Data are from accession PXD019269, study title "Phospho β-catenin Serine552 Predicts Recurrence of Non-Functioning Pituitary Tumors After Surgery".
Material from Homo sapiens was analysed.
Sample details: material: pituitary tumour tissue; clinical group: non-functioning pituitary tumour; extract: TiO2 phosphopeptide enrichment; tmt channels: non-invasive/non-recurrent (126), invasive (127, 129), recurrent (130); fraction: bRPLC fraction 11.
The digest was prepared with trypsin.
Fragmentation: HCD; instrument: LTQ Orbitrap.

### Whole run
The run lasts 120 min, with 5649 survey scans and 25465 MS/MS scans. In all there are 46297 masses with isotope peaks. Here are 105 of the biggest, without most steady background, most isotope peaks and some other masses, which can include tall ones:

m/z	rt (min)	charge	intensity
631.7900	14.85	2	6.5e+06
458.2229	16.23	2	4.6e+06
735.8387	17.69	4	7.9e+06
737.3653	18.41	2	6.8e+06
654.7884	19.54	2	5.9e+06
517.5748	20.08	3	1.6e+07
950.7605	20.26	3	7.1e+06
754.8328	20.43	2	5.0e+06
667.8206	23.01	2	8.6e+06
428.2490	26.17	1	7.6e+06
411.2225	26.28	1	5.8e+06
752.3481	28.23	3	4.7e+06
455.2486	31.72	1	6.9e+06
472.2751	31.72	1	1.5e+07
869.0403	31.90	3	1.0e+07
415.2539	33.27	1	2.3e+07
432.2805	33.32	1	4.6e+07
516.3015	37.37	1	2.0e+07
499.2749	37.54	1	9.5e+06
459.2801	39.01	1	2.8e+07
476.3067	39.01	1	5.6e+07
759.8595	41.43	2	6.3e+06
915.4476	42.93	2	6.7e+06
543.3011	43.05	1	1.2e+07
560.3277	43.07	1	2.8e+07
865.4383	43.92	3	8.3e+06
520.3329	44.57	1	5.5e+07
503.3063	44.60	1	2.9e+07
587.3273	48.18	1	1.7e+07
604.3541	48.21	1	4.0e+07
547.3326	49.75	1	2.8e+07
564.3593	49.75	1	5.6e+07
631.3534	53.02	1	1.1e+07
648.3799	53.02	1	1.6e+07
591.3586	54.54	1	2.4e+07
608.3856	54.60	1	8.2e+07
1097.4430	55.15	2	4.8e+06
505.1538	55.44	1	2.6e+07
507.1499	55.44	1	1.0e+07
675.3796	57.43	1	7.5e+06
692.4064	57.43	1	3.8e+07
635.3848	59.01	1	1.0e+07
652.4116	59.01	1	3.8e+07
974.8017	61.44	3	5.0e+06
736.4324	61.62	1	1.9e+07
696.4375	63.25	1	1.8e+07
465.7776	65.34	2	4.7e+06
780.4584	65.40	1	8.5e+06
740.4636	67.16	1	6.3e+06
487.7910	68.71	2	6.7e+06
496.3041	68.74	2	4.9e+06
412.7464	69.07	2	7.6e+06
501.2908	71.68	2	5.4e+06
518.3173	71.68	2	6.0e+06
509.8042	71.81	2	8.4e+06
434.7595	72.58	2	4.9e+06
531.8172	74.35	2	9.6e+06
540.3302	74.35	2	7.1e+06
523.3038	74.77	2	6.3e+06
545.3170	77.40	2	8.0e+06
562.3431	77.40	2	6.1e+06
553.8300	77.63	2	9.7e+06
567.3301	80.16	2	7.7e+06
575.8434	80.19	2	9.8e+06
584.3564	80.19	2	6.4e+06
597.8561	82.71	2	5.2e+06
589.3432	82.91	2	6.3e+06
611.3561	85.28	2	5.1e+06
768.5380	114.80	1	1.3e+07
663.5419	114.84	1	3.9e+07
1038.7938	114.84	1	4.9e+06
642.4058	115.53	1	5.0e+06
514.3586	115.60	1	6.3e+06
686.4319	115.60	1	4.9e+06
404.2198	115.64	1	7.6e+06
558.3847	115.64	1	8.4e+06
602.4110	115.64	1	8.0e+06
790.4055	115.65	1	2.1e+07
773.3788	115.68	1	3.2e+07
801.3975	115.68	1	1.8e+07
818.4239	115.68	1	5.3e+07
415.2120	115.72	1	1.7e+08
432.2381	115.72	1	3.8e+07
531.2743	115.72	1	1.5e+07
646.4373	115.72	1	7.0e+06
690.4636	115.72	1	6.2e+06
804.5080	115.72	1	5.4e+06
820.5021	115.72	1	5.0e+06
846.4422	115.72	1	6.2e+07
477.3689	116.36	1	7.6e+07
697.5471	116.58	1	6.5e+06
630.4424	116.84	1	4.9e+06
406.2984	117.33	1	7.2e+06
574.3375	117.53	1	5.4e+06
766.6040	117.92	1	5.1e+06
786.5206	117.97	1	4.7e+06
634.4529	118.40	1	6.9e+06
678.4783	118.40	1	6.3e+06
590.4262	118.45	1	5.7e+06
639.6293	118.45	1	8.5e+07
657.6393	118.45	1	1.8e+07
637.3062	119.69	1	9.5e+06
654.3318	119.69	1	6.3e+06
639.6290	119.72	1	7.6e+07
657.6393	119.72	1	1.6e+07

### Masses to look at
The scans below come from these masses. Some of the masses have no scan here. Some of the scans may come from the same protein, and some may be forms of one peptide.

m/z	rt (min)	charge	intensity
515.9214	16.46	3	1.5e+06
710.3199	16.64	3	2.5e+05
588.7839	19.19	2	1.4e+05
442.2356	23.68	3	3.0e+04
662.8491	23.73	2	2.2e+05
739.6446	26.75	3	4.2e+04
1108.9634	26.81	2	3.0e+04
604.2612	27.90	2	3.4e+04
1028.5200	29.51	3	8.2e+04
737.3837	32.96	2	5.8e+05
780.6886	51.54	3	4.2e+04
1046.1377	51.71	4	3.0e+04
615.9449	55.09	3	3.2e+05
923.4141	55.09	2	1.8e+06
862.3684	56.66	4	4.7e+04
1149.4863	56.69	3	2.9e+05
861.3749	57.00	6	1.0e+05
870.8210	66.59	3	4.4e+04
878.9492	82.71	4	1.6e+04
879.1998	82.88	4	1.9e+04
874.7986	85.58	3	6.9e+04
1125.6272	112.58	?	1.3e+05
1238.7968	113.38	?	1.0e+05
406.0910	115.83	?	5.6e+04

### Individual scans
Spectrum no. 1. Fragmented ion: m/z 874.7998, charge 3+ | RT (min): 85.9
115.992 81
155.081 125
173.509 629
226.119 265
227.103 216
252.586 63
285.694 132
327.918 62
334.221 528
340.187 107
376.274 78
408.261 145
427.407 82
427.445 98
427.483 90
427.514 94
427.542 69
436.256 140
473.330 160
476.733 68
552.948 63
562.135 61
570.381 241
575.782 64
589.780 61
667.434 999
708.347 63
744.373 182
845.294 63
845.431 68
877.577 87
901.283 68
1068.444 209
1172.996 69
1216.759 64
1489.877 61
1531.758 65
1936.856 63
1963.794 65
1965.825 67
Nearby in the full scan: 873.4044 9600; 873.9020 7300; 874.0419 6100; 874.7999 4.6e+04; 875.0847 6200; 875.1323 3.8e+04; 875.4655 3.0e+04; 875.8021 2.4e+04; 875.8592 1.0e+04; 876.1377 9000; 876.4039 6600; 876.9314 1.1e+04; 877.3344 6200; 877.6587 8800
Candidate: [+229.1629]-ATGDTS[+79.9663]PEPELLPGAPLPPPK[+229.1629] [likely]; else [+229.1629]-ATGDT[+79.9663]SPEPELLPGAPLPPPK[+229.1629] [long shot]
Localization is not certain.
From: Eukaryotic translation initiation factor 3 subunit G (EIF3G, O75821)
Fragment ions, assuming the first:
155.081 → internal-PG
226.119 → internal-PGA
227.103 → internal-PE
285.694 → y3(2+)
334.221 → y4(2+)
340.187 → internal-PEL
376.274 → y1
436.256 → internal-PGAPL
473.330 → y2
570.381 → y3
667.434 → y4
744.373 → b6-H3PO4
877.577 → y6
1068.444 → b8

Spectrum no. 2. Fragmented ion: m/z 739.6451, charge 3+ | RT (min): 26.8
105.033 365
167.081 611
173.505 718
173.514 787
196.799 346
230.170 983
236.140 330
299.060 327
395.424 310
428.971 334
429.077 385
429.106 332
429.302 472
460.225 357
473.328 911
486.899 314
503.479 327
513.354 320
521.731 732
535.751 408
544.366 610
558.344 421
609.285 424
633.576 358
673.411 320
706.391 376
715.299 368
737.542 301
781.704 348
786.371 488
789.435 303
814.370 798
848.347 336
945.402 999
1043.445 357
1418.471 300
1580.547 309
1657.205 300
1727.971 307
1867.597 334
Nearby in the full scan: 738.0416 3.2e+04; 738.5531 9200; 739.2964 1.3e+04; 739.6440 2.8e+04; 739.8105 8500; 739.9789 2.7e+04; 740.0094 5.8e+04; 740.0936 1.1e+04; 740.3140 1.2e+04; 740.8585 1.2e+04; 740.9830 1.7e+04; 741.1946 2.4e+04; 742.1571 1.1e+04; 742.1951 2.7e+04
Candidate: [+42.0106]-ASEDNRVPS[+79.9663]PPPTGDDGGGGGR [very likely]
From: Lipopolysaccharide-responsive and beige-like anchor protein (LRBA, P50851)
Fragment ions:
460.225 → y6
521.731 → y12(2+)
715.299 → b6
786.371 → a7
814.370 → b7
848.347 → y10
945.402 → y11

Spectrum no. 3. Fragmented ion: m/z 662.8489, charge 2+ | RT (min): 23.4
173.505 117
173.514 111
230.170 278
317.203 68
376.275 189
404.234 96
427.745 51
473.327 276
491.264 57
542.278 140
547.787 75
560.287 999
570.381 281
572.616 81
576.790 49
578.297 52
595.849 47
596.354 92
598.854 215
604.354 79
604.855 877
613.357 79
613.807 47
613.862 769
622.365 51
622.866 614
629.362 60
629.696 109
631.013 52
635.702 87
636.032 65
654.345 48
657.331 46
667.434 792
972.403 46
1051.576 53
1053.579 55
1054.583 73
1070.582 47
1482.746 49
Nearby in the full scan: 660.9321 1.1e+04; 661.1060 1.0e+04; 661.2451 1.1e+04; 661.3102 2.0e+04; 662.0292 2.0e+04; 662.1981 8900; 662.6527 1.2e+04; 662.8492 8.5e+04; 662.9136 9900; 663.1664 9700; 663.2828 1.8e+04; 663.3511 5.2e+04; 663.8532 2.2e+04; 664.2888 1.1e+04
Candidate: [+229.1629]-SSSS[+79.9663]PPPK[+229.1629] [near certain]
From: Serine/arginine repetitive matrix protein 2 (SRRM2, Q9UQ35)
Fragment ions:
230.170 → tag ion
317.203 → b1
376.275 → y1
404.234 → b2
473.327 → y2
491.264 → b3
560.287 → b4-H3PO4
570.381 → y3
613.862 → parent-H3PO4(2+)
667.434 → y4

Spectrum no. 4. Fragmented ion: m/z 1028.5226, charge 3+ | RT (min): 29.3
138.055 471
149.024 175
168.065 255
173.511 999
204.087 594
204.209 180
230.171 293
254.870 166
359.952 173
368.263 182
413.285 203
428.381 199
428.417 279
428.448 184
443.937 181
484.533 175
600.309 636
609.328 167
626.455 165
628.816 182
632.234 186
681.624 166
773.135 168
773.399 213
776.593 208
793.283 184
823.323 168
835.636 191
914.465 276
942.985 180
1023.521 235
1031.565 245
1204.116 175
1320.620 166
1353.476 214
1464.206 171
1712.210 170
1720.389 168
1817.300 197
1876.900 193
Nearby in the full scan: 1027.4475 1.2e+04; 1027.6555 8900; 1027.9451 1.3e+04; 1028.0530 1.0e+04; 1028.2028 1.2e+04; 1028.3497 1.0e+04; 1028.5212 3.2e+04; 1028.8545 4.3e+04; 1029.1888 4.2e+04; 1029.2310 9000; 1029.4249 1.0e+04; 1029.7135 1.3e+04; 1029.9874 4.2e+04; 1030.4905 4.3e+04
Candidate: unassigned

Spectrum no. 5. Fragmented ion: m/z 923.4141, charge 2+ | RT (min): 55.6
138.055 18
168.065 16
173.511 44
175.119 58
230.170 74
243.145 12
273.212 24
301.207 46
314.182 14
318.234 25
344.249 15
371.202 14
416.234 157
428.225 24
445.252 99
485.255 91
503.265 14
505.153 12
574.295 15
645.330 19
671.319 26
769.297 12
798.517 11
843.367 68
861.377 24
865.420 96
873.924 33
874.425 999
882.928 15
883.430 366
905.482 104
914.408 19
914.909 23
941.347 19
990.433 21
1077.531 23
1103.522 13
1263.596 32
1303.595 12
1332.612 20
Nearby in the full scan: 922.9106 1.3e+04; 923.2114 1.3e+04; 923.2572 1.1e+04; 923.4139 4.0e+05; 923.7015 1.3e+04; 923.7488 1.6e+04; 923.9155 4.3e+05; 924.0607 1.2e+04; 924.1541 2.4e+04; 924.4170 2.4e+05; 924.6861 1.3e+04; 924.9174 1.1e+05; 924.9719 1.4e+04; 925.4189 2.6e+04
Candidate: [+229.1629]-ADS[+79.9663]GEGDFLAEGGGVR [near certain]
From: Fibrinogen alpha chain (FGA, P02671)
Fragment ions:
175.119 → y1
230.170 → tag ion
273.212 → a1
301.207 → b1
314.182 → y3-NH3
371.202 → y4-NH3
416.234 → b2
428.225 → y5-NH3
445.252 → y5
485.255 → b3-H3PO4
574.295 → y6
645.330 → y7
671.319 → b5-H3PO4
769.297 → b5
843.367 → b7-H3PO4
874.425 → parent-H3PO4(2+)
905.482 → y9
914.408 → parent-H2O(2+)
914.909 → parent-NH3(2+)
941.347 → b7
990.433 → b8-H3PO4
1077.531 → y11
1103.522 → b9-H3PO4
1263.596 → y13
1303.595 → b11-H3PO4
1332.612 → y14-H3PO4

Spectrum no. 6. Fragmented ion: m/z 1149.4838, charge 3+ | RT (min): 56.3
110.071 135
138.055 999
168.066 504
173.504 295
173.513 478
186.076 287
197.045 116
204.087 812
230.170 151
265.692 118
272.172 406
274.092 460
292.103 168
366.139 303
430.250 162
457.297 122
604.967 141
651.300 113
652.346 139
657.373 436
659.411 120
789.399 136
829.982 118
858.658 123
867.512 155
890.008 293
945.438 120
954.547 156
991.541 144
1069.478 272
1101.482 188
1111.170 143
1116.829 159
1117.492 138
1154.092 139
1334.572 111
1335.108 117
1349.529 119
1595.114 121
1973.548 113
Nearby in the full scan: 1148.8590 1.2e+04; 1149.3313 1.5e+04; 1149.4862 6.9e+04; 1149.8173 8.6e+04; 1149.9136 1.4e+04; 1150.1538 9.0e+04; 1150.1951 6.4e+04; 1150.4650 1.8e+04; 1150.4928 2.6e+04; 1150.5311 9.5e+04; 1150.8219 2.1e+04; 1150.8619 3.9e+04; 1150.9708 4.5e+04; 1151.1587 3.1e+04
Candidate: [+229.1629]-AEVGAPLSPDHS[+79.9663]EEEEEEEEGLEEDEPR [toss-up]
From: Sarcoplasmic reticulum histidine-rich calcium-binding protein (HRC, P23327), if the peptide is right
Fragment ions:
110.071 → imm H
230.170 → tag ion
272.172 → y2
430.250 → b2
652.346 → b11(2+)
657.373 → b5
867.512 → b7
954.547 → b8
1116.829 → parent-H3PO4(3+)

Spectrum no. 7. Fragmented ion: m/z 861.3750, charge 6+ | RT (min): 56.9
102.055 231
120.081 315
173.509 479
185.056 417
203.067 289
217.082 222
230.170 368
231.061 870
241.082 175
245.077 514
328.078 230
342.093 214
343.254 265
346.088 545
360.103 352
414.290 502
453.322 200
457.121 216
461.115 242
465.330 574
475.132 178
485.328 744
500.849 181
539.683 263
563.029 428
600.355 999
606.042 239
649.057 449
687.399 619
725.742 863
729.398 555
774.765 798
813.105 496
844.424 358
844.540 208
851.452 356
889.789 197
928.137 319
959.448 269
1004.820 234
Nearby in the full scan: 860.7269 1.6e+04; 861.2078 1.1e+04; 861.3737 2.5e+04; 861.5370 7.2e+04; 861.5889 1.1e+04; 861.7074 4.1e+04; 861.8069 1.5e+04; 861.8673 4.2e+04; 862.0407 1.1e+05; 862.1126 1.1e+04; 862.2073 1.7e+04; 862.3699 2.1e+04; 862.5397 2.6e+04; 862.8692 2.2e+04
Candidate: [+229.1629]-LAADEDDDDDDEEDDDEDDDDDDFDDEEAEEK[+229.1629]APVK[+229.1629]K[+229.1629] [near certain]
From: Nucleophosmin (NPM1, P06748)
Fragment ions:
102.055 → imm E
120.081 → imm F
203.067 → internal-DD-CO
217.082 → internal-DE-CO
230.170 → tag ion
231.061 → internal-DD
245.077 → internal-DE
342.093 → internal-DED-H2O
343.254 → b1
346.088 → internal-DDD
360.103 → internal-DED
414.290 → b2
453.322 → y6(3+)
461.115 → internal-DDDD
465.330 → y4(2+)
475.132 → internal-DEDD
485.328 → b3
500.849 → y5(2+)
563.029 → y9(3+)
600.355 → b4
606.042 → y10(3+)
649.057 → y11(3+)
687.399 → y12(3+)
725.742 → y13(3+)
729.398 → b5
774.765 → y14(3+)
813.105 → y15(3+)
844.424 → b6
851.452 → y16(3+)
889.789 → y17(3+)
928.137 → y18(3+)
959.448 → b7
1004.820 → y20(3+)

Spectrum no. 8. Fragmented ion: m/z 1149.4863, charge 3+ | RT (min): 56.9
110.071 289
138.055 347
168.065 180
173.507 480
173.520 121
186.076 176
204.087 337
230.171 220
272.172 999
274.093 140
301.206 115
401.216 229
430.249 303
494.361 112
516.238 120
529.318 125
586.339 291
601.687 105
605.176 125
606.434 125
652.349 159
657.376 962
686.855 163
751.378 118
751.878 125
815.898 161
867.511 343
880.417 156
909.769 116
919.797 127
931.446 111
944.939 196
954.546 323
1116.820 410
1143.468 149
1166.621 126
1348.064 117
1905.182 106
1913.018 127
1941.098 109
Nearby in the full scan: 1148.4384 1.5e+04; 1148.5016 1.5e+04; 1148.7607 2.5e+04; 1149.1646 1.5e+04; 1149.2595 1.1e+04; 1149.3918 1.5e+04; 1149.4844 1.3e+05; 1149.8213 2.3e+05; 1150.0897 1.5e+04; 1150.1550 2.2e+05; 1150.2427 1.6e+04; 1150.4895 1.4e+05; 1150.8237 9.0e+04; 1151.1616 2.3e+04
Candidate: [+229.1629]-AEVGAPLSPDHS[+79.9663]EEEEEEEEGLEEDEPR [near certain]
From: Sarcoplasmic reticulum histidine-rich calcium-binding protein (HRC, P23327)
Fragment ions:
110.071 → imm H
230.171 → tag ion
272.172 → y2
301.206 → b1
401.216 → y3
430.249 → b2
516.238 → y4
529.318 → b3
586.339 → b4
652.349 → b11(2+)
657.376 → b5
686.855 → b12-H3PO4(2+)
751.378 → b13-H3PO4(2+)
751.878 → b13-H3PO4(2+) 13C
815.898 → b14-H3PO4(2+)
867.511 → b7
880.417 → b15-H3PO4(2+)
944.939 → b16-H3PO4(2+)
954.546 → b8
1116.820 → parent-H3PO4(3+)
1143.468 → parent-H2O(3+)
1166.621 → b10

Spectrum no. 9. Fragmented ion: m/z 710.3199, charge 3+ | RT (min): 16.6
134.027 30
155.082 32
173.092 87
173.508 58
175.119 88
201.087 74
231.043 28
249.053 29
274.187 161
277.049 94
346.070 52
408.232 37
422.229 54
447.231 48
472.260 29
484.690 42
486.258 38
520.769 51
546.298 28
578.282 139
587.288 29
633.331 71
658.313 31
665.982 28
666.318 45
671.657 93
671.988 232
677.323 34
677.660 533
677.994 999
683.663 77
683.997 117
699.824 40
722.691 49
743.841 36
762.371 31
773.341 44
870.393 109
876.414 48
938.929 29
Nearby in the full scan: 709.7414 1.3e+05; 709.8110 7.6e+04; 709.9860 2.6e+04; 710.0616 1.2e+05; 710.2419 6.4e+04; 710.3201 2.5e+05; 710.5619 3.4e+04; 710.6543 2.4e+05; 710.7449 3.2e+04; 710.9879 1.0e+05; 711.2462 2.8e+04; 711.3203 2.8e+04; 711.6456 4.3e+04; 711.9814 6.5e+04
Candidate: [+229.1629]-RPSGSEQS[+79.9663]DNESVQSGR [near certain]
From: RNA polymerase-associated protein CTR9 homolog (CTR9, Q6PD62)
Fragment ions:
175.119 → y1
422.229 → b6(2+)
447.231 → y4
486.258 → b7(2+)
520.769 → b8-H3PO4(2+)
546.298 → y5
578.282 → b9-H3PO4(2+)
633.331 → y6
677.660 → parent-H3PO4(3+)
677.994 → parent-H3PO4(3+) 13C
699.824 → b11-H3PO4(2+)
762.371 → y7
876.414 → y8

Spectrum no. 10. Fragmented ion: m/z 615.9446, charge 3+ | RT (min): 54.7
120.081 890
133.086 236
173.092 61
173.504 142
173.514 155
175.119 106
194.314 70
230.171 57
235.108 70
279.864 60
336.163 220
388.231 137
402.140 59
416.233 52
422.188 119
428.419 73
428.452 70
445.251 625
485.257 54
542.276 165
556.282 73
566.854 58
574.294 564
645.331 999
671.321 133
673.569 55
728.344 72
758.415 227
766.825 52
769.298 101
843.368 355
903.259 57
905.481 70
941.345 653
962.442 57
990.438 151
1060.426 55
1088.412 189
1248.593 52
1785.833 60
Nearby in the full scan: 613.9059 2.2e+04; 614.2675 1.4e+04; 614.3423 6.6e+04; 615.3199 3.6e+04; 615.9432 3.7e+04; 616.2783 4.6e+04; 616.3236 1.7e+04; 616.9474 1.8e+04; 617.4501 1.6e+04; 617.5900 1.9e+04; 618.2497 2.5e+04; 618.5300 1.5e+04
The same neutral mass as scan 5, at another charge. The peaks in common include that scan's b2, b5, b7, y1, y5, y6, y7 and y9.
Candidate: [+229.1629]-ADS[+79.9663]GEGDFLAEGGGVR [near certain]
From: Fibrinogen alpha chain (FGA, P02671)
Fragment ions:
120.081 → imm F
175.119 → y1
230.171 → tag ion
388.231 → y4
416.233 → b2
445.251 → y5
485.257 → b3-H3PO4
542.276 → b4-H3PO4
556.282 → y6-H2O
574.294 → y6
645.331 → y7
671.321 → b5-H3PO4
728.344 → b6-H3PO4
758.415 → y8
769.298 → b5
843.368 → b7-H3PO4
905.481 → y9
941.345 → b7
990.438 → b8-H3PO4
1088.412 → b8

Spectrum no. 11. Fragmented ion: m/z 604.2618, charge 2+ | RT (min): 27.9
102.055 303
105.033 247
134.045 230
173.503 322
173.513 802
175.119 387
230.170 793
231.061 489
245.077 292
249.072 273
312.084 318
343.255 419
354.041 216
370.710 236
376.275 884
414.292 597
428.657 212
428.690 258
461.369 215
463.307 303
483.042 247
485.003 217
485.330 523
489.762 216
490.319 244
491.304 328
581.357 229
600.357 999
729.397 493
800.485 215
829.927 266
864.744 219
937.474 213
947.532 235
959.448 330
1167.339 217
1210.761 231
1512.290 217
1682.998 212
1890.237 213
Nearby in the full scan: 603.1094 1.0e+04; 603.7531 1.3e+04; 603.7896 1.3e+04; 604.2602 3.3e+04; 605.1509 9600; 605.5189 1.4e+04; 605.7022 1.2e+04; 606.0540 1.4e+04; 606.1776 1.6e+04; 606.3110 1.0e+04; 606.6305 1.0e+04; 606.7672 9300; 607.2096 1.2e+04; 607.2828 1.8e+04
Relative to scan 7, the neutral mass is about 3955.70 Da lighter. Shared peaks include that scan's b1, b2, b3, b4, b5 and b7.
Candidate: [+229.1629]-LAADEDDDD [near certain]
From: Nucleophosmin (NPM1, P06748)
Fragment ions:
102.055 → imm E
134.045 → y1
230.170 → tag ion
231.061 → y2-H2O
249.072 → y2
343.255 → b1
414.292 → b2
485.330 → b3
600.357 → b4
729.397 → b5
959.448 → b7

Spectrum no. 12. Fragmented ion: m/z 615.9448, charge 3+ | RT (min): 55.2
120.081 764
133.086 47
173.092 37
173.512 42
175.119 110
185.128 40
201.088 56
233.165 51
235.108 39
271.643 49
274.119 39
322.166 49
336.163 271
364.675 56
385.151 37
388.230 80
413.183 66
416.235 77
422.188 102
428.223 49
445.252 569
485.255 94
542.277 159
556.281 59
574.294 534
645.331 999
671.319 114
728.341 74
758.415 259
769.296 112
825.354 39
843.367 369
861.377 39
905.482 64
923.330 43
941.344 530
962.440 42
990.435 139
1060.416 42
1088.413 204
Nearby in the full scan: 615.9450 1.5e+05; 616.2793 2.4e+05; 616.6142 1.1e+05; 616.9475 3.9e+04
The same precursor as scan 10. The peaks in common include scan 10's b8, y1, y4, y5, y6, y7, y8 and y9.
Candidate: [+229.1629]-ADS[+79.9663]GEGDFLAEGGGVR [near certain]
From: Fibrinogen alpha chain (FGA, P02671)
Fragment ions:
120.081 → imm F
173.092 → internal-AE-CO
175.119 → y1
185.128 → internal-LA
201.088 → internal-AE
388.230 → y4
416.235 → b2
428.223 → y5-NH3
445.252 → y5
485.255 → b3-H3PO4
542.277 → b4-H3PO4
556.281 → y6-H2O
574.294 → y6
645.331 → y7
671.319 → b5-H3PO4
728.341 → b6-H3PO4
758.415 → y8
769.296 → b5
843.367 → b7-H3PO4
905.482 → y9
923.330 → b7-H2O
941.344 → b7
990.435 → b8-H3PO4
1060.416 → a8
1088.413 → b8

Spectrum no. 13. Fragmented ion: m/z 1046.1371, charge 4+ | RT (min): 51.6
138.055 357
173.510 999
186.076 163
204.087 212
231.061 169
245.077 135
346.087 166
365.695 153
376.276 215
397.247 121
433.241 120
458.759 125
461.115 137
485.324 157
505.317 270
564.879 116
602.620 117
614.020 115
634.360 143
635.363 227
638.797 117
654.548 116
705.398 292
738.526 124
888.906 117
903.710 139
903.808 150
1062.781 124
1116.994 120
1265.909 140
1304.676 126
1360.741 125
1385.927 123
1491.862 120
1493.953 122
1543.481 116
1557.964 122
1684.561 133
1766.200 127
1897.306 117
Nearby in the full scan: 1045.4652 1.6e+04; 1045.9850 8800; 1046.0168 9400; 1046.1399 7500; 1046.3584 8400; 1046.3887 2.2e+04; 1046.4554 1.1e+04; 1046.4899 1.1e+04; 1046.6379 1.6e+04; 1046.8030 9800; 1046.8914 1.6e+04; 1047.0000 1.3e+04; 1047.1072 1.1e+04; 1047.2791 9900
Candidate: [+229.1629]-LAADEDDDDDDEEDDDEDDDDDDFDDEEAEEK[+229.1629] [toss-up]
From: Nucleophosmin (NPM1, P06748), if the peptide is right
Fragment ions:
376.276 → y1
485.324 → b3
505.317 → y2
634.360 → y3
705.398 → y4

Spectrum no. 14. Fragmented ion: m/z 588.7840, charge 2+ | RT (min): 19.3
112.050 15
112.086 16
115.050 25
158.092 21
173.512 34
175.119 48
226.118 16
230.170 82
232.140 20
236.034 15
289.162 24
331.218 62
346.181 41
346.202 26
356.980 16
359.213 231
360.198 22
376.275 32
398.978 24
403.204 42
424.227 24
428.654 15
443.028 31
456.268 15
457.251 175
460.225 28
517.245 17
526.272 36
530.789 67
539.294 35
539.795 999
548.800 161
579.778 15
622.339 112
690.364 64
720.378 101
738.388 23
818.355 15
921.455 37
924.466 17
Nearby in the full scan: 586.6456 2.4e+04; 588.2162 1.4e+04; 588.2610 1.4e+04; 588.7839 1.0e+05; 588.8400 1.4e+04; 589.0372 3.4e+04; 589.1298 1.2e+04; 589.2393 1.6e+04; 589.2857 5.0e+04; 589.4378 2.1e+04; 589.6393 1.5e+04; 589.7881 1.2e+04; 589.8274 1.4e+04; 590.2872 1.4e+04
Candidate: [+229.1629]-EPPS[+79.9663]PQGR [near certain]
From: MAP kinase-activating death domain protein (MADD, Q8WXG6)
Fragment ions:
112.086 → imm R-NH3
158.092 → y1-NH3
175.119 → y1
226.118 → internal-PQ
230.170 → tag ion
232.140 → y2
331.218 → a1
359.213 → b1
360.198 → y3
456.268 → b2
457.251 → y4
526.272 → y5-H3PO4
539.795 → parent-H3PO4(2+)
579.778 → parent-H2O(2+)
622.339 → b4-H3PO4
720.378 → y7-H3PO4
818.355 → y7

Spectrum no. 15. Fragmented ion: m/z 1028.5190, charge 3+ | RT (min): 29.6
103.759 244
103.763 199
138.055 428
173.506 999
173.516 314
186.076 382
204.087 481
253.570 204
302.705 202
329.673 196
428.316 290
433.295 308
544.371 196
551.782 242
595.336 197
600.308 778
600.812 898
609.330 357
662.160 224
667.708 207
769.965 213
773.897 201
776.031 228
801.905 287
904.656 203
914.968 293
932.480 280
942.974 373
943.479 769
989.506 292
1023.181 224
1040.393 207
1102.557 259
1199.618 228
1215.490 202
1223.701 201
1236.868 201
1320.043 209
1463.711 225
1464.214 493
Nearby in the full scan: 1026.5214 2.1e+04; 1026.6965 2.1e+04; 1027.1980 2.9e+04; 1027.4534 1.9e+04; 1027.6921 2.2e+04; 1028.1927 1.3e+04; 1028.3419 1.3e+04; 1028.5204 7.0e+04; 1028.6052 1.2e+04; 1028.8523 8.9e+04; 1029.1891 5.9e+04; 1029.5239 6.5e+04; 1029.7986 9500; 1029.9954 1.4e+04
Candidate: [+229.1629]-GESGNK[+229.1629]GEP[+15.9949]GSAGPQGPP[+15.9949]GPSGEEGK[+229.1629] [long shot]
From: Collagen alpha-2(I) chain (COL1A2, P08123), if the peptide is right
Fragment ions:
433.295 → y2
551.782 → y9(2+)
600.308 → y10(2+)
600.812 → b8-NH3(2+)
609.330 → b8(2+)
801.905 → b13(2+)
932.480 → y7
942.974 → b16(2+)
943.479 → b16(2+) 13C
989.506 → y8
1102.557 → y9
1199.618 → y10

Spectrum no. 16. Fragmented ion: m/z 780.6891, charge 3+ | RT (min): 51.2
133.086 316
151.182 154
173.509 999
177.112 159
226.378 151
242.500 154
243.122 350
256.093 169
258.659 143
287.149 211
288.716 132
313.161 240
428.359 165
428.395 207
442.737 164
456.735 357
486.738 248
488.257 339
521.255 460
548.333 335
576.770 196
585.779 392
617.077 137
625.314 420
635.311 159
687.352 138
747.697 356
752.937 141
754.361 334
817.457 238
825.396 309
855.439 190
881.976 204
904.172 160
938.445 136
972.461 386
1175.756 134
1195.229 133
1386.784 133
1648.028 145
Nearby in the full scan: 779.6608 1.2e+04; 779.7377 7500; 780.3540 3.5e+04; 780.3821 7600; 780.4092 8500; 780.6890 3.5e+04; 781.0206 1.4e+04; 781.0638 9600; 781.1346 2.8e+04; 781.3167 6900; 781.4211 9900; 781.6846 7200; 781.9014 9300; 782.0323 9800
Candidate: [+229.1629]-VGDEGVS[+79.9663]GEEVFAEHGGQAR as its M+1 isotope [very likely]
From: Sarcoplasmic reticulum histidine-rich calcium-binding protein (HRC, P23327)
Fragment ions:
313.161 → y6(2+)
486.738 → y9(2+)
488.257 → y5
625.314 → y6
687.352 → b5
747.697 → parent-H3PO4(3+)
754.361 → y7
825.396 → y8
855.439 → b7-H3PO4
972.461 → y9

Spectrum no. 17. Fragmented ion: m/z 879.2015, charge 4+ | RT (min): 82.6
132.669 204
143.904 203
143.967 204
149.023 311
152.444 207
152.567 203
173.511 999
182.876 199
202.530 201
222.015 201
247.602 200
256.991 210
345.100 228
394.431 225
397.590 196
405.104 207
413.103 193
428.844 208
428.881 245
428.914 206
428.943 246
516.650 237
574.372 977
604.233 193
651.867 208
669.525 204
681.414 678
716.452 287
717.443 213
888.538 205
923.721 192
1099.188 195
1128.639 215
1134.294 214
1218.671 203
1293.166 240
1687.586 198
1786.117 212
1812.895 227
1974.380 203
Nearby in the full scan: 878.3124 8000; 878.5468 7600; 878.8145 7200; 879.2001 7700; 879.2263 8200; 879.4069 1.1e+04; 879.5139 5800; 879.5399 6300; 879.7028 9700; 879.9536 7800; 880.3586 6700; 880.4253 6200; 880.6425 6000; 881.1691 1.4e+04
Candidate: [+229.1629]-GSPPLPAGPVPS[+79.9663]QDITLSSEEEAEVAAPTK[+229.1629] as its M+1 isotope [long shot]; else [+229.1629]-GSPPLPAGPVPSQDITLS[+79.9663]SEEEAEVAAPTK[+229.1629] as its M+1 isotope [long shot]; else [+229.1629]-GSPPLPAGPVPSQDITLSS[+79.9663]EEEAEVAAPTK[+229.1629] as its M+1 isotope [long shot]
Localization is not certain.
From: Rab-like protein 6 (RABL6, Q3YEC7), if the peptide is right
Fragment ions, assuming the first:
574.372 → y3
681.414 → b5
716.452 → y5

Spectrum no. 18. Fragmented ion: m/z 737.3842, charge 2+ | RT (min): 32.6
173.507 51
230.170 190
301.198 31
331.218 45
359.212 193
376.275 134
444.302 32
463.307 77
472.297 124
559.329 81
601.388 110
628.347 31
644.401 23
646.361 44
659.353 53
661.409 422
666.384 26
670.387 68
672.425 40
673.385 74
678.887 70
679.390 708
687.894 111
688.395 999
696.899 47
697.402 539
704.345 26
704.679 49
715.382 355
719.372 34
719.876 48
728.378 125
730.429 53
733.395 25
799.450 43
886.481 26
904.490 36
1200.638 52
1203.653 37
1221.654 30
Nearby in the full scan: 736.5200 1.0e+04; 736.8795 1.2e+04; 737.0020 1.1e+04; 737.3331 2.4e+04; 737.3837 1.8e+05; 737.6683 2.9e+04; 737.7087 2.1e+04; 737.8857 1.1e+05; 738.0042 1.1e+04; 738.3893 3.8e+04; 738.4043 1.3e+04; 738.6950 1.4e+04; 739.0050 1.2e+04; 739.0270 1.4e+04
Candidate: [+229.1629]-EISSS[+79.9663]PTSK[+229.1629] [near certain]
From: Serine/arginine repetitive matrix protein 2 (SRRM2, Q9UQ35)
Fragment ions:
230.170 → tag ion
331.218 → a1
359.212 → b1
376.275 → y1
444.302 → a2
463.307 → y2
472.297 → b2
559.329 → b3
628.347 → b4-H2O
646.361 → b4
661.409 → y4
688.395 → parent-H3PO4(2+)
715.382 → b5-H3PO4
728.378 → parent-H2O(2+)
730.429 → y5-H3PO4
904.490 → y7-H3PO4

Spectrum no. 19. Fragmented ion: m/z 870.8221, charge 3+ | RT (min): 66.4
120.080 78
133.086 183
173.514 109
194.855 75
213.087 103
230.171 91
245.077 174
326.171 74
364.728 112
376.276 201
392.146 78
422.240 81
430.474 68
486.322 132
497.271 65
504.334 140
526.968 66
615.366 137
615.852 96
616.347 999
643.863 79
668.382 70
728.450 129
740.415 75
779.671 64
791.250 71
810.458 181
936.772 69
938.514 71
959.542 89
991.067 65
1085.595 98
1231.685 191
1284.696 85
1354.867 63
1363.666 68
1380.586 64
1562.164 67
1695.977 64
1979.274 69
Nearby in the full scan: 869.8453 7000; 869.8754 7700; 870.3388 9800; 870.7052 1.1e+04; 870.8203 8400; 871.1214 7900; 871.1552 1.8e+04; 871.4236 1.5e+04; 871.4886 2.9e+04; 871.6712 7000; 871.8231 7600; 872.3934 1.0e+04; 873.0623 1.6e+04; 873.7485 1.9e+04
Candidate: K[+229.1629]QELIEDLQPDINQNVQK[+229.1629] [very likely]
From: Protein Hook homolog 1 (HOOK1, Q9UJC3)
Fragment ions:
230.171 → tag ion
326.171 → internal-PDI
364.728 → b4(2+)
376.276 → y1
486.322 → b2
504.334 → y2
615.366 → b3
728.450 → b4
959.542 → y6
1085.595 → b7

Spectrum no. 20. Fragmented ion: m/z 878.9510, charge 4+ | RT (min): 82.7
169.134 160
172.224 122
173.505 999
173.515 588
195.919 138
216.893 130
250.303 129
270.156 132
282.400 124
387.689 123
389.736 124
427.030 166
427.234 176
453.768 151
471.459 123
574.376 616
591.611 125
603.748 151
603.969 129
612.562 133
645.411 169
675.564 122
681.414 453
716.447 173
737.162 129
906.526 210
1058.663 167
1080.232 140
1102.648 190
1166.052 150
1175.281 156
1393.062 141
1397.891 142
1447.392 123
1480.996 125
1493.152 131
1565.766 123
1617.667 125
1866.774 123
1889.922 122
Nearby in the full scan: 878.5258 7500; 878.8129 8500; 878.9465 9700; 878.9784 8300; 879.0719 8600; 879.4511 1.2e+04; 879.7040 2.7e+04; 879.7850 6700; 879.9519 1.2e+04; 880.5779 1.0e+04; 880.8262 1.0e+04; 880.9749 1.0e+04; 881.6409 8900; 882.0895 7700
Candidate: [+229.1629]-GSPPLPAGPVPS[+79.9663]QDITLSSEEEAEVAAPTK[+229.1629] [long shot]; else [+229.1629]-GSPPLPAGPVPSQDITLS[+79.9663]SEEEAEVAAPTK[+229.1629] [long shot]; else [+229.1629]-GSPPLPAGPVPSQDITLSS[+79.9663]EEEAEVAAPTK[+229.1629] [long shot]; else [+229.1629]-GSPPLPAGPVPSQDIT[+79.9663]LSSEEEAEVAAPTK[+229.1629] [long shot]
Localization is not certain.
From: Rab-like protein 6 (RABL6, Q3YEC7), if the peptide is right
Fragment ions, assuming the first:
574.376 → y3
645.411 → y4
681.414 → b5
716.447 → y5
906.526 → b8
1102.648 → b10

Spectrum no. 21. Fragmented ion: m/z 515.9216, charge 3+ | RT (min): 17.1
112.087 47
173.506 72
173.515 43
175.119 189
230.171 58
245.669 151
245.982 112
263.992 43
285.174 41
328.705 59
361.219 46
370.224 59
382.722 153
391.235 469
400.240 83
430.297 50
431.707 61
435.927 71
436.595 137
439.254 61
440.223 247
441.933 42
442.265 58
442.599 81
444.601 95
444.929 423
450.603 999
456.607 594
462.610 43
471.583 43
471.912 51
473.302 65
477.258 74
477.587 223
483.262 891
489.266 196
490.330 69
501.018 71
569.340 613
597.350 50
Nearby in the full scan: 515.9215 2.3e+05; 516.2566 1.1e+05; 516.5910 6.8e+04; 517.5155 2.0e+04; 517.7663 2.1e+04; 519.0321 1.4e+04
Candidate: [+229.1629]-SRS[+79.9663]RT[+79.9663]PPVTR [likely]; else [+229.1629]-S[+79.9663]RSRT[+79.9663]PPVTR [long shot]
Localization is not certain.
From: Serine/arginine repetitive matrix protein 2 (SRRM2, Q9UQ35)
Fragment ions, assuming the first:
112.087 → imm R-NH3
175.119 → y1
230.171 → tag ion
285.174 → y5(2+)
440.223 → b5-H3PO4(2+)
473.302 → b2
483.262 → parent-H3PO4(3+)
569.340 → y5

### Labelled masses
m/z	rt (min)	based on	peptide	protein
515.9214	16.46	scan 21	[+229.1629]-SRS[+79.9663]RT[+79.9663]PPVTR (site uncertain)	SRRM2
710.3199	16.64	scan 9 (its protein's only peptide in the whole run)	[+229.1629]-RPSGSEQS[+79.9663]DNESVQSGR	CTR9 (rests on one peptide)
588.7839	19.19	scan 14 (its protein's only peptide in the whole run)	[+229.1629]-EPPS[+79.9663]PQGR	MADD (rests on one peptide)
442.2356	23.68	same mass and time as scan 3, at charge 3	[+229.1629]-SSSS[+79.9663]PPPK[+229.1629]	SRRM2
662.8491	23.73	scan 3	[+229.1629]-SSSS[+79.9663]PPPK[+229.1629]	SRRM2
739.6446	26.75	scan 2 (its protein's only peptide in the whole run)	[+42.0106]-ASEDNRVPS[+79.9663]PPPTGDDGGGGGR	LRBA (rests on one peptide)
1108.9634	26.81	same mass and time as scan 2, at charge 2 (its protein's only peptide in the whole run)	[+42.0106]-ASEDNRVPS[+79.9663]PPPTGDDGGGGGR	LRBA (rests on one peptide)
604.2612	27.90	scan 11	[+229.1629]-LAADEDDDD	NPM1
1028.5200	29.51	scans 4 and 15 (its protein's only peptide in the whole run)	[+229.1629]-GESGNK[+229.1629]GEP[+15.9949]GSAGPQGPP[+15.9949]GPSGEEGK[+229.1629] (only a guess)	COL1A2, if the peptide is right (rests on one peptide)
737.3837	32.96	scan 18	[+229.1629]-EISSS[+79.9663]PTSK[+229.1629]	SRRM2
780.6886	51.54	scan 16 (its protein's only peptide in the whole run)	[+229.1629]-VGDEGVS[+79.9663]GEEVFAEHGGQAR as its M+1 isotope	HRC (rests on one peptide)
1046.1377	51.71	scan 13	[+229.1629]-LAADEDDDDDDEEDDDEDDDDDDFDDEEAEEK[+229.1629] (uncertain)	NPM1, if the peptide is right
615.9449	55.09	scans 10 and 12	[+229.1629]-ADS[+79.9663]GEGDFLAEGGGVR	FGA
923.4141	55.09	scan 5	[+229.1629]-ADS[+79.9663]GEGDFLAEGGGVR	FGA
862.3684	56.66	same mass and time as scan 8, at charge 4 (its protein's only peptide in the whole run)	[+229.1629]-AEVGAPLSPDHS[+79.9663]EEEEEEEEGLEEDEPR	HRC (rests on one peptide)
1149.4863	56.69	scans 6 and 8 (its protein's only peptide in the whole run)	[+229.1629]-AEVGAPLSPDHS[+79.9663]EEEEEEEEGLEEDEPR	HRC (rests on one peptide)
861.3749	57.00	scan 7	[+229.1629]-LAADEDDDDDDEEDDDEDDDDDDFDDEEAEEK[+229.1629]APVK[+229.1629]K[+229.1629]	NPM1
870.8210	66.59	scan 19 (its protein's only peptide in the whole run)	K[+229.1629]QELIEDLQPDINQNVQK[+229.1629]	HOOK1 (rests on one peptide)
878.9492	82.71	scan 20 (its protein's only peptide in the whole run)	[+229.1629]-GSPPLPAGPVPS[+79.9663]QDITLSSEEEAEVAAPTK[+229.1629] (only a guess)	RABL6, if the peptide is right (rests on one peptide)
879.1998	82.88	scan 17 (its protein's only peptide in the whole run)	[+229.1629]-GSPPLPAGPVPS[+79.9663]QDITLSSEEEAEVAAPTK[+229.1629] as its M+1 isotope (only a guess)	RABL6, if the peptide is right (rests on one peptide)
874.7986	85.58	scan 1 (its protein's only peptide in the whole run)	[+229.1629]-ATGDTS[+79.9663]PEPELLPGAPLPPPK[+229.1629] (site uncertain)	EIF3G (rests on one peptide)
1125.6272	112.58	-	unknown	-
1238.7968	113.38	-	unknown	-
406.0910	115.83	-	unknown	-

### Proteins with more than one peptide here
- Scans 3, 18 and 21: 3 peptides of Serine/arginine repetitive matrix protein 2 (SRRM2, Q9UQ35). These scans cover residues 452-460, 817-824 and 1923-1932 of its 2752 residues.
- Scans 7 and 11: 2 peptides of Nucleophosmin (NPM1, P06748). These scans cover residues 158-194 of its 294 residues. Scan 13 may belong here too.
- Scans 8 and 16: 2 peptides of Sarcoplasmic reticulum histidine-rich calcium-binding protein (HRC, P23327). These scans cover residues 113-132 and 556-583 of its 699 residues. Scan 6 may belong here too.